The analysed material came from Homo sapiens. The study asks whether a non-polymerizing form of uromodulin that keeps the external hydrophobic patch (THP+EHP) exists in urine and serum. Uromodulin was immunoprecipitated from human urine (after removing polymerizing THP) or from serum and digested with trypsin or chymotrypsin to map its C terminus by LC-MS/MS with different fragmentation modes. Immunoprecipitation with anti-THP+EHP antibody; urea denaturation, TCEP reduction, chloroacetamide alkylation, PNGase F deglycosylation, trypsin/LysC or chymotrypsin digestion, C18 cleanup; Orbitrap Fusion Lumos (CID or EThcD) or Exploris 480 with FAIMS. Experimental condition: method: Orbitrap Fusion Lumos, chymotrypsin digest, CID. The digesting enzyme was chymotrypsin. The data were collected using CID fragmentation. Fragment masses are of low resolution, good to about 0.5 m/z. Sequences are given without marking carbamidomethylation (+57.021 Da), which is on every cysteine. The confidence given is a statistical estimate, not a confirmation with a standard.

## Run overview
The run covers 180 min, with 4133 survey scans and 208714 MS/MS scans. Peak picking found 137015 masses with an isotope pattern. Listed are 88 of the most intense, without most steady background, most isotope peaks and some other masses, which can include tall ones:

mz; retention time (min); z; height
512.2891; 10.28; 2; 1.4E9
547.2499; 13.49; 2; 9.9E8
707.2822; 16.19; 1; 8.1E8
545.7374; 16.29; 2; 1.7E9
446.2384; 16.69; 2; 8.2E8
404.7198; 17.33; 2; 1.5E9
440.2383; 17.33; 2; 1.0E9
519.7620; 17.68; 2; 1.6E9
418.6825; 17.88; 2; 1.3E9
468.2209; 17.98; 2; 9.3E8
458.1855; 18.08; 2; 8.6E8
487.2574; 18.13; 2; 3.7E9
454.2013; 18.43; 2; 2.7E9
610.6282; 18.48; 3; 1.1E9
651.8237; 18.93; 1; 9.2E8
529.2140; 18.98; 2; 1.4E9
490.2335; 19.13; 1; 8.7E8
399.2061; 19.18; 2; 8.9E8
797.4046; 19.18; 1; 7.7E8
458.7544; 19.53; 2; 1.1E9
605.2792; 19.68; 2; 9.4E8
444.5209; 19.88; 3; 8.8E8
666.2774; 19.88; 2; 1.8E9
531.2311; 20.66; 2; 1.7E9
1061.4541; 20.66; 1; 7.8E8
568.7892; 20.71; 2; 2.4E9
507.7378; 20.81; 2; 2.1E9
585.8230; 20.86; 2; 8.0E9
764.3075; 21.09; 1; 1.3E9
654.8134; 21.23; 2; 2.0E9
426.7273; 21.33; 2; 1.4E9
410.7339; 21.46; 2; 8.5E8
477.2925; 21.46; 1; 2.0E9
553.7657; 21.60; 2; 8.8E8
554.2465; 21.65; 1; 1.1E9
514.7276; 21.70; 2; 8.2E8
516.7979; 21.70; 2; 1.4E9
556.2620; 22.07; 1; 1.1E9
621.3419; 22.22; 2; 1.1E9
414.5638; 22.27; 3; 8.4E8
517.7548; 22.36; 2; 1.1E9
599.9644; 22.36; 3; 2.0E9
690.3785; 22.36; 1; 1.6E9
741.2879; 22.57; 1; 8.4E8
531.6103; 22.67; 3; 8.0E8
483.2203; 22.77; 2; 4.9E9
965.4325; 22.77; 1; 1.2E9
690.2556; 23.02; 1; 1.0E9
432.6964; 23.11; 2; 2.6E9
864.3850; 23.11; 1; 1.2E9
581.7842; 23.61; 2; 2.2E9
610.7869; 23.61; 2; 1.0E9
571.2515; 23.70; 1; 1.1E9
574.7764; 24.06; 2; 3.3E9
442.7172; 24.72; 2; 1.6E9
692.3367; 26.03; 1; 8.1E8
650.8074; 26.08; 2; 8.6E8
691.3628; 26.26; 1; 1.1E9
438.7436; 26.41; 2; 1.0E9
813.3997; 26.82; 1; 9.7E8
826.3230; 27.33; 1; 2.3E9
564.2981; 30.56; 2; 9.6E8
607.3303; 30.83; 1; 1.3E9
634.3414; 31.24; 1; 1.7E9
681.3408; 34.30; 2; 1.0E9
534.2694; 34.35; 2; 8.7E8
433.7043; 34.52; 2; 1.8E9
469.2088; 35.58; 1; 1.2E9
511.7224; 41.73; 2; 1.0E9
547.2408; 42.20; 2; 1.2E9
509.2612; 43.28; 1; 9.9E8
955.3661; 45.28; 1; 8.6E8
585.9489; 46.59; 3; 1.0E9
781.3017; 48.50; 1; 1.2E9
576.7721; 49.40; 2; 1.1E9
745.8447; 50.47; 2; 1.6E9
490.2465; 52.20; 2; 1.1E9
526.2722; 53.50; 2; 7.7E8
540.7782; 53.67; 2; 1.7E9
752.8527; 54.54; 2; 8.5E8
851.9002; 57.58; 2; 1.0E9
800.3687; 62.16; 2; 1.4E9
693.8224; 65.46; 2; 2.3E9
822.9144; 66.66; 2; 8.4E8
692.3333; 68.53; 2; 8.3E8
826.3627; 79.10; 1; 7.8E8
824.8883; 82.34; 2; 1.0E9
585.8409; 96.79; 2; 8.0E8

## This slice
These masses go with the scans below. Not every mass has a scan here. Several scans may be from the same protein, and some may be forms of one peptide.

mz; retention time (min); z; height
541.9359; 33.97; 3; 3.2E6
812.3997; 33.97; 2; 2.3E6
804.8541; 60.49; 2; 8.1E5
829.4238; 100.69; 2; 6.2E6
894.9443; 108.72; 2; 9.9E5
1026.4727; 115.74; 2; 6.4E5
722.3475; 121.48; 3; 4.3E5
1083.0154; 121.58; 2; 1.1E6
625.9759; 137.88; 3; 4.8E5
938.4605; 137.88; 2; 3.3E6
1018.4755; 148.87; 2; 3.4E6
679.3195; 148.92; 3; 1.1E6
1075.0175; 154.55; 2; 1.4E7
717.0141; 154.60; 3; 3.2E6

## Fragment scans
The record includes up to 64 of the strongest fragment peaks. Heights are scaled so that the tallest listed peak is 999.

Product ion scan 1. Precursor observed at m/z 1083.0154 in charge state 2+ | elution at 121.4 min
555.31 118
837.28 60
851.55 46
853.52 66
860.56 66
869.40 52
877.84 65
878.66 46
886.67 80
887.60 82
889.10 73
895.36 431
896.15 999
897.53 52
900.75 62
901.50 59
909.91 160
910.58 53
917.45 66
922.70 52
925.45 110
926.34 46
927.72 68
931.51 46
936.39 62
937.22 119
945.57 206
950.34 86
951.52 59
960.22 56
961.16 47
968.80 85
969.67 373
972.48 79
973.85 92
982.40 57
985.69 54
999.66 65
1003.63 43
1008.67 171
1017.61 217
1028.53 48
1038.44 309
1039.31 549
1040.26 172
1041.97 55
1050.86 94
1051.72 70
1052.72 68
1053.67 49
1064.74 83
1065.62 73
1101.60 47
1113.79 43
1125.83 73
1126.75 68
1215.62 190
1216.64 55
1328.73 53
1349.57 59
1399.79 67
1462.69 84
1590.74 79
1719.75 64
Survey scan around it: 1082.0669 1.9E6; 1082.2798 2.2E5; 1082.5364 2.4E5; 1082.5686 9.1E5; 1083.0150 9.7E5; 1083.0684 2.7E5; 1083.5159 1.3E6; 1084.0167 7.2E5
First choice: LCSM[Oxidation]EEAINERIQEVAGSL [confident, 99%]
Fragment ions:
837.28,b7
909.91,b15 2+
945.57,b16 2+
950.34,b8
951.52,b8 isotope
972.48,y9
973.85,b17 2+
1017.61,b18 2+ or y18-H2O 2+
1101.60,y10
1215.62,y11
1216.64,y11 isotope
1328.73,y12
1349.57,b11
1399.79,y13
1462.69,b12
1590.74,b13
1719.75,b14

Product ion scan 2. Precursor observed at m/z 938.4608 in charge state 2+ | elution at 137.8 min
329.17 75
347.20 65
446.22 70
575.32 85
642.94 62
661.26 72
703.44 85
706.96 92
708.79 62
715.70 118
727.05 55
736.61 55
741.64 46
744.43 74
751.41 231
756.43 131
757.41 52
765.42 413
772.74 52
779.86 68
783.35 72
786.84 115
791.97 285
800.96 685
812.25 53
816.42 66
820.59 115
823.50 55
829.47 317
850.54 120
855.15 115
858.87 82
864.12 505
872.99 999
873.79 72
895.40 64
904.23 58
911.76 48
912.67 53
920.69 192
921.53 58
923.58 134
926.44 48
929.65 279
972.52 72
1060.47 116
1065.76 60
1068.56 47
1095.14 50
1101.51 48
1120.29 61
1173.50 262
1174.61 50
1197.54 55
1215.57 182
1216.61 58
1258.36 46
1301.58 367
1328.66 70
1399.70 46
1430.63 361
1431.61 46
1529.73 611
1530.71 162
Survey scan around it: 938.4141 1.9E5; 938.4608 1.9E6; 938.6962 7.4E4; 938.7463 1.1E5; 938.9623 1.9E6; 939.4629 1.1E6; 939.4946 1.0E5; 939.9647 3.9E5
Against scan 1, the neutral mass is about 289.11 Da lighter. Shared peaks include scan 1's y9, y10, y11, y12 and y13. Moved by the same mass: scan 1's b8 to 661.26 (b6 here), b11 to 1060.47 (b9 here), b12 to 1173.50 (b10 here), b13 to 1301.58 (b11 here), b14 to 1430.63 (b12 here).
First choice: SMEEAINERIQEVAGSL [confident, 99%]
Fragment ions:
329.17,y4-H2O
347.20,y4
446.22,y5
575.32,y6
661.26,b6
703.44,y7
706.96,b12-H2O 2+
791.97,b14-H2O 2+
800.96,b14 2+
816.42,y8
820.59,y15-H2O 2+ or b15-H2O 2+
829.47,y15 2+ or b15 2+
872.99,b16 2+
904.23,b8
929.65,precursor-H2O 2+
972.52,y9
1060.47,b9
1101.51,y10
1173.50,b10
1174.61,b10 isotope
1197.54,y11-H2O
1215.57,y11
1216.61,y11 isotope
1301.58,b11
1328.66,y12
1399.70,y13
1430.63,b12
1431.61,b12 isotope
1529.73,b13
1530.71,b13 isotope

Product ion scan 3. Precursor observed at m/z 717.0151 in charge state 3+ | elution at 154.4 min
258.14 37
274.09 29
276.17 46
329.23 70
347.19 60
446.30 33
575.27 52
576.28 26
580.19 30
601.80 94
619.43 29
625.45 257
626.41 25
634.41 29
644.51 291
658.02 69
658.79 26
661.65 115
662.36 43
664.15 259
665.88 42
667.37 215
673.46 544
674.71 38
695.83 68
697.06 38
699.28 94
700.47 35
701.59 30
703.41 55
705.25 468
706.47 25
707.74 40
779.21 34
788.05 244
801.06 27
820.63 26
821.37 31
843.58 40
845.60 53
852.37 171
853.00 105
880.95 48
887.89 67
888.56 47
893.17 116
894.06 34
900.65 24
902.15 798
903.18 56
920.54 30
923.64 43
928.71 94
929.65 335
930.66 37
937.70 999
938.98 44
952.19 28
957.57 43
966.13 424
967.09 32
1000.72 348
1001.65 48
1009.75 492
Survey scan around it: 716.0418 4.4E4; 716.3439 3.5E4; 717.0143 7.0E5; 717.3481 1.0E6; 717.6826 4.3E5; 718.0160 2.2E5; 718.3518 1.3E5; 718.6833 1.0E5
Against scan 1, the neutral mass is about 15.99 Da lighter. Moved by the same mass, divided by the ion's charge: that scan's b7 to 821.37, b15 2+ to 902.15, b16 2+ to 937.70, b17 2+ to 966.13.
First choice: LCSMEEAINERIQEVAGSL [confident, 99%]
Fragment ions:
258.14,y3-H2O
274.09,b2
276.17,y3
329.23,y4-H2O
347.19,y4
446.30,y5
575.27,y6
576.28,y6 isotope
667.37,b11 2+
703.41,y7
788.05,b13 2+
821.37,b7
852.37,b14 2+
893.17,b15-H2O 2+
902.15,b15 2+
928.71,b16-H2O 2+
937.70,b16 2+
966.13,b17 2+
1000.72,b18-H2O 2+
1009.75,b18 2+

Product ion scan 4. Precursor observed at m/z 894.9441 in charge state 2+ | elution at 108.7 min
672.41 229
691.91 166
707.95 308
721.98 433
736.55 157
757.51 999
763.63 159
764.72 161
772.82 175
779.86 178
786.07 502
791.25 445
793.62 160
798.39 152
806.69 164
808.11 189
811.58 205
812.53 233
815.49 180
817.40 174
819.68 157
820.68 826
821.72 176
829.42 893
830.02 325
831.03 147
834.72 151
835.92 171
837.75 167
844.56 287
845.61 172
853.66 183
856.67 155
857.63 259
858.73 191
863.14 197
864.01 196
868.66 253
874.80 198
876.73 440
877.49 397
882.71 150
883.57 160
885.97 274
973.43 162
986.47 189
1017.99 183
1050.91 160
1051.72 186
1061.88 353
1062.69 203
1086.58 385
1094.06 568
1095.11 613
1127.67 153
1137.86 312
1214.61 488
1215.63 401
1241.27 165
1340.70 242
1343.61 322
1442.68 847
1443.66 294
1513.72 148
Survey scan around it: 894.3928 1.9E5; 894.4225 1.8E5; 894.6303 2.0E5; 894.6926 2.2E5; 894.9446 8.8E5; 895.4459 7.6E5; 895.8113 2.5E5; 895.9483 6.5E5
Compared with scan 2, the neutral mass is about 87.03 Da lighter. Recurring here: scan 2's y11. Shifted by that mass: that scan's b8 to 817.40 (b7 here), b9 to 973.43 (b8 here), b10 to 1086.58 (b9 here), b11 to 1214.61 (b10 here), b12 to 1343.61 (b11 here).
First choice: MEEAINERIQEVAGSL [confident, 99%]
Fragment ions:
721.98,b12 2+
757.51,b13 2+
786.07,b14 2+
798.39,y8-H2O
817.40,b7
829.42,y15 2+ or b15 2+
885.97,precursor-H2O 2+
973.43,b8
1086.58,b9
1214.61,b10
1215.63,y11
1343.61,b11
1442.68,b12
1443.66,b12 isotope
1513.72,b13

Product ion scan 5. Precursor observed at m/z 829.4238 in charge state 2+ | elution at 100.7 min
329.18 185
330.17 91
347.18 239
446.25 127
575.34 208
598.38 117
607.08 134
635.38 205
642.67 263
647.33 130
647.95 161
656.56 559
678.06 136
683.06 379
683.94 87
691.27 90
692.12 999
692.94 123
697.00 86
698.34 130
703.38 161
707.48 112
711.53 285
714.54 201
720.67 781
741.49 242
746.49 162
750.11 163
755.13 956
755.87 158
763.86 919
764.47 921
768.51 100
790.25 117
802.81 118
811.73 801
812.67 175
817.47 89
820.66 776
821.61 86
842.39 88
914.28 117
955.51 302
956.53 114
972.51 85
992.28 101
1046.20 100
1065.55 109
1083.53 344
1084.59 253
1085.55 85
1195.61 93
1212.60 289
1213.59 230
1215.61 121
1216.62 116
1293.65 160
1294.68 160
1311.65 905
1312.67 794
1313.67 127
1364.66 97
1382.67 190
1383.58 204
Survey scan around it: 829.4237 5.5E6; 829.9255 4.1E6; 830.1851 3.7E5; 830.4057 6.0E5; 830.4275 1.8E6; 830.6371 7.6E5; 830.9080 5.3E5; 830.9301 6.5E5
Relative to scan 4, this peptide measures about 131.04 Da lighter. Shared peaks include scan 4's y11. Moved by the same mass: that scan's b8 to 842.39 (b7 here), b9 to 955.51 (b8 here), b10 to 1083.53 (b9 here), b11 to 1212.60 (b10 here), b12 to 1311.65 (b11 here).
First choice: EEAINERIQEVAGSL [confident, 99%]
Fragment ions:
329.18,y4-H2O
330.17,b3
347.18,y4
446.25,y5
575.34,y6
656.56,b11 2+
692.12,b12 2+
703.38,y7
763.86,b14 2+
820.66,precursor-H2O 2+
842.39,b7
955.51,b8
956.53,b8 isotope
972.51,y9
1065.55,b9-H2O
1083.53,b9
1195.61,b10-NH3
1212.60,b10
1213.59,b10 isotope
1215.61,y11
1216.62,y11 isotope
1293.65,b11-H2O
1294.68,b11-NH3
1311.65,b11
1312.67,b11 isotope
1364.66,b12-H2O
1382.67,b12
1383.58,b12 isotope

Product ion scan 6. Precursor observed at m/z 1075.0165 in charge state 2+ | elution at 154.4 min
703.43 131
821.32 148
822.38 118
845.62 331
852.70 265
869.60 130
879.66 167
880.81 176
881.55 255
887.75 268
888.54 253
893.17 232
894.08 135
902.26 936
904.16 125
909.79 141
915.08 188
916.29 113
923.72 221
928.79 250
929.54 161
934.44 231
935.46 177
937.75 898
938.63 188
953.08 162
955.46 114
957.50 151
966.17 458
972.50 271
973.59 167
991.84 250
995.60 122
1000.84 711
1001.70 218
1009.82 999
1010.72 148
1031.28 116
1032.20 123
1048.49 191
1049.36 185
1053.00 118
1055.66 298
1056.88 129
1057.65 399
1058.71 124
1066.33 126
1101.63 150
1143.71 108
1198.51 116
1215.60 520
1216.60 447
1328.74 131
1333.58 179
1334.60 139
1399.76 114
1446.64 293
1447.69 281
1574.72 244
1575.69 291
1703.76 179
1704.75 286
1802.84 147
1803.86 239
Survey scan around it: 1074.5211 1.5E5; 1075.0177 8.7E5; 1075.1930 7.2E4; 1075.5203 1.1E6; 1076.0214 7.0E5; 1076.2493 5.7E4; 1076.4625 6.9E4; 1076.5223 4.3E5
The same neutral mass as scan 3, in a different charge state and at about the same time. The peaks in common include scan 3's b7, b17 2+ and y7.
First choice: LCSMEEAINERIQEVAGSL [confident, 99%]
Fragment ions:
703.43,y7
821.32,b7
934.44,b8
935.46,b8 isotope
955.46,y9-NH3
966.17,b17 2+
972.50,y9
973.59,y9 isotope
1048.49,b9
1101.63,y10
1215.60,y11
1216.60,y11 isotope
1328.74,y12
1333.58,b11
1334.60,b11 isotope
1399.76,y13
1446.64,b12
1447.69,b12 isotope
1574.72,b13
1575.69,b13 isotope
1703.76,b14
1802.84,b15

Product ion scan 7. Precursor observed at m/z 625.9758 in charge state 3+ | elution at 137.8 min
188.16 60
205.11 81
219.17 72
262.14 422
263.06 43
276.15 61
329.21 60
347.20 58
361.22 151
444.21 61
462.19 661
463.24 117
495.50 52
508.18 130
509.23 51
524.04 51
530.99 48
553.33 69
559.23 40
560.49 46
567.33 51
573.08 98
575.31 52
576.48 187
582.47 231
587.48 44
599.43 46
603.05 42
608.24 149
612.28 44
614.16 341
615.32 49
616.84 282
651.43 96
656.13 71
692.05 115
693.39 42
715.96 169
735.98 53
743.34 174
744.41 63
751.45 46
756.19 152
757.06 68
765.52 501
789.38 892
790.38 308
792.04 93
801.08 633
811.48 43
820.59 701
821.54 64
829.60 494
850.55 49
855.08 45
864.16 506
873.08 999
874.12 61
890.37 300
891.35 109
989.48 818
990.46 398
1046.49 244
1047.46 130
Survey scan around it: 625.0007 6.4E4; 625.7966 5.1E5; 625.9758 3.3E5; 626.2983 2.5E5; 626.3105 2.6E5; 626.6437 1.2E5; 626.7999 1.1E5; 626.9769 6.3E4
Same neutral mass as scan 2, at another charge and at about the same time. Recurring here: scan 2's b14 2+, b16 2+, y4 and y6.
First choice: SMEEAINERIQEVAGSL [confident, 99%]
Fragment ions:
276.15,y3
329.21,y4-H2O
347.20,y4
530.99,b9 2+
575.31,y6
587.48,b10 2+
608.24,y11 2+
651.43,b11 2+
715.96,b12 2+
792.04,b14-H2O 2+
801.08,b14 2+
820.59,b15-H2O 2+ or y15-H2O 2+
829.60,y15 2+ or b15 2+
864.16,b16-H2O 2+
873.08,b16 2+

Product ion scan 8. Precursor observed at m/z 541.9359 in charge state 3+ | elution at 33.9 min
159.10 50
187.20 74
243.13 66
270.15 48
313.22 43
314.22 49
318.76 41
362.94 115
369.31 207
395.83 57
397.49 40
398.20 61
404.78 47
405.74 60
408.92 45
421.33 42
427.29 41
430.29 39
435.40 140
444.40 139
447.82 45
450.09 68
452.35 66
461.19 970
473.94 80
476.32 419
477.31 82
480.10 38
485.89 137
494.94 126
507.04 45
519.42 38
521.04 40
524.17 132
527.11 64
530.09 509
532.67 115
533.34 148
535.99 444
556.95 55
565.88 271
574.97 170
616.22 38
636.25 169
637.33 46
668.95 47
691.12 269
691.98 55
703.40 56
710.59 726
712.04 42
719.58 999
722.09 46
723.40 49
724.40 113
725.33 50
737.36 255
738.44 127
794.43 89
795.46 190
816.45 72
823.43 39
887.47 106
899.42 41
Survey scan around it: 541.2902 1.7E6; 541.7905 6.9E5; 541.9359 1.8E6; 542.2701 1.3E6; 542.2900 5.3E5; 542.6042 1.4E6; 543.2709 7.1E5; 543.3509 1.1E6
First choice: SVTSRGDLATCPRGF [confident, 99%]
Fragment ions:
159.10,a2
187.20,b2
270.15,b3-H2O
369.31,y6 2+
404.78,y7 2+
408.92,b8 2+
435.40,b9-H2O 2+
444.40,b9 2+
461.19,y8 2+
476.32,y4
477.31,y4 isotope
485.89,b10-H2O 2+
494.94,b10 2+
535.99,precursor-H2O 3+
565.88,b11-H2O 2+
574.97,b11 2+
636.25,y5
637.33,y5 isotope
668.95,y12 2+
703.40,b7
710.59,y13-H2O 2+
719.58,y13 2+
737.36,y6
738.44,y6 isotope
816.45,b8
887.47,b9

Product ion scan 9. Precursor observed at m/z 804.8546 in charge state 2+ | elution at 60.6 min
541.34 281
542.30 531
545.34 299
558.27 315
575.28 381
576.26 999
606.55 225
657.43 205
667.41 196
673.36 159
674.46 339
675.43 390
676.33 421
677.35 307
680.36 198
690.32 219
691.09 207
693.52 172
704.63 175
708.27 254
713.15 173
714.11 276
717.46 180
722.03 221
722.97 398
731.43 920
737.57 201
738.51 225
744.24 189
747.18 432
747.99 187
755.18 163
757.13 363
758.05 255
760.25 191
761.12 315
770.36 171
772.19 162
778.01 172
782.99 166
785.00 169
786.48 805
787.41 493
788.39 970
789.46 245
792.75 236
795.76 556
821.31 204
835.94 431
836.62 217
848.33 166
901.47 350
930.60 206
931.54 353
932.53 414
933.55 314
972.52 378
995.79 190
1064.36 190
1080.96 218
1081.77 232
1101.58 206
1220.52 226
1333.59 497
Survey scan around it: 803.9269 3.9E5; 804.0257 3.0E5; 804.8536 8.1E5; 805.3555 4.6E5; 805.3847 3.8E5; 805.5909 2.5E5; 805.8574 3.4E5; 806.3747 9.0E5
First choice: CSMEEAINERIQE [confident, 99%]
Fragment ions:
545.34,y4
667.41,b11 2+
674.46,y5
690.32,b6-H2O
708.27,b6
731.43,b12 2+
770.36,y6-H2O
788.39,y6
789.46,y6 isotope
795.76,precursor-H2O 2+
821.31,b7
901.47,y7
972.52,y8
1064.36,b9
1101.58,y9
1220.52,b10
1333.59,b11

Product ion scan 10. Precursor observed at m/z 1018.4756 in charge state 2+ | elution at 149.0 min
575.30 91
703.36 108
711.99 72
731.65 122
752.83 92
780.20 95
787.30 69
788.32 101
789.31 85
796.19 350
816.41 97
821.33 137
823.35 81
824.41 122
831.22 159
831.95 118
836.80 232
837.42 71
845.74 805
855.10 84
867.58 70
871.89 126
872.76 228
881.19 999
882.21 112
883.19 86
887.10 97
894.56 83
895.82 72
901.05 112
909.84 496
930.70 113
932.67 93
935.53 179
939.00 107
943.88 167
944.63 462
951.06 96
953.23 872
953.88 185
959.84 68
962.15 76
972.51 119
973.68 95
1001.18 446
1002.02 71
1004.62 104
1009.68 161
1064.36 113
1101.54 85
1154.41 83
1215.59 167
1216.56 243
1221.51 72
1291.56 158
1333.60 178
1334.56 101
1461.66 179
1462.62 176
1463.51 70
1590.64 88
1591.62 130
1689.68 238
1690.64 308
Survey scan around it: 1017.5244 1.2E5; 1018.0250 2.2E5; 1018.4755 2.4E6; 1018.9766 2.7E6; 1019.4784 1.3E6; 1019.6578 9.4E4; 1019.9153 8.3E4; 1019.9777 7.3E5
Relative to scan 6, this peptide measures about 113.08 Da lighter. Shared peaks include that scan's y7, y9, y10 and y11. Shifted by that mass: scan 6's b8 to 821.33 (b7 here), b12 to 1333.60 (b11 here), b13 to 1461.66 (b12 here), b14 to 1590.64 (b13 here), b15 to 1689.68 (b14 here).
First choice: CSMEEAINERIQEVAGSL [confident, 99%]
Fragment ions:
575.30,y6
703.36,y7
796.19,b13 2+
816.41,y8
821.33,b7
845.74,b14 2+
881.19,b15 2+
909.84,b16 2+
953.23,b17 2+
972.51,y9
1009.68,precursor-H2O 2+
1064.36,b9
1101.54,y10
1215.59,y11
1333.60,b11
1334.56,b11 isotope
1461.66,b12
1462.62,b12 isotope
1590.64,b13
1689.68,b14
1690.64,b14 isotope

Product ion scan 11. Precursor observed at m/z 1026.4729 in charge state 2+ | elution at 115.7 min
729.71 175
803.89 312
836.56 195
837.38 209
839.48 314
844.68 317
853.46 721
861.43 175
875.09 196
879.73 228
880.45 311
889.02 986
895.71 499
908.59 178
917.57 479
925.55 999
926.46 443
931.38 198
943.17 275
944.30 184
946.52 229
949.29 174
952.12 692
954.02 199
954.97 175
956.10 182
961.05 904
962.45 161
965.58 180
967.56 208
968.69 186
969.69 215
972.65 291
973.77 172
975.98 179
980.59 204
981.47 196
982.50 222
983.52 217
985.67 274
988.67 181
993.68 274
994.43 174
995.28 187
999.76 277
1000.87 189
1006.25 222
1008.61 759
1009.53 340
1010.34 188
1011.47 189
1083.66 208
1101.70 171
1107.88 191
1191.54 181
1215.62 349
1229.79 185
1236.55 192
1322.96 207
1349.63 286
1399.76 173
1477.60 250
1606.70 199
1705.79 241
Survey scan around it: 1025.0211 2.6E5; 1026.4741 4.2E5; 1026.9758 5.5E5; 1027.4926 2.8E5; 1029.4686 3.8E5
Relative to scan 10, the neutral mass is about 15.99 Da heavier. Shared peaks include that scan's y9, y10 and y11. Moved by the same mass, divided by the ion's charge: scan 10's b7 to 837.38, b11 to 1349.63, b12 to 1477.60, b13 to 1606.70, b13 2+ to 803.89.
First choice: CSM[Oxidation]EEAINERIQEVAGSL [confident, 99%]
Fragment ions:
803.89,b13 2+
837.38,b7
853.46,b14 2+
889.02,b15 2+
917.57,b16 2+
946.52,y17 2+
961.05,b17 2+
972.65,y9
973.77,y9 isotope
1101.70,y10
1215.62,y11
1236.55,b10
1349.63,b11
1399.76,y13
1477.60,b12
1606.70,b13
1705.79,b14

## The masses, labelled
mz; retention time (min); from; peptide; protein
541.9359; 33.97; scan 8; SVTSRGDLATCPRGF; RETN
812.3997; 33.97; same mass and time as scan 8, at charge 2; SVTSRGDLATCPRGF; RETN
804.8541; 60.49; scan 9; CSMEEAINERIQE; RETN
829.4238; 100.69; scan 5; EEAINERIQEVAGSL; RETN
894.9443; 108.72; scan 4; MEEAINERIQEVAGSL; RETN
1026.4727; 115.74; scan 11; CSM[Oxidation]EEAINERIQEVAGSL; RETN
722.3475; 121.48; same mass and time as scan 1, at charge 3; LCSM[Oxidation]EEAINERIQEVAGSL; RETN
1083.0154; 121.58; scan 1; LCSM[Oxidation]EEAINERIQEVAGSL; RETN
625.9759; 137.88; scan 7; SMEEAINERIQEVAGSL; RETN
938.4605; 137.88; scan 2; SMEEAINERIQEVAGSL; RETN
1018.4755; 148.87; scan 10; CSMEEAINERIQEVAGSL; RETN
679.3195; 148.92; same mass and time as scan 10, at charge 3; CSMEEAINERIQEVAGSL; RETN
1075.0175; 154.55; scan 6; LCSMEEAINERIQEVAGSL; RETN
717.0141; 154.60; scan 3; LCSMEEAINERIQEVAGSL; RETN

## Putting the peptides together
- Scans 1, 2, 3, 4, 5, 6, 7, 8, 9, 10 and 11: 7 peptides of Resistin (RETN, Q9HD89). These scans cover residues 21-39 and 53-67 of its 108 residues.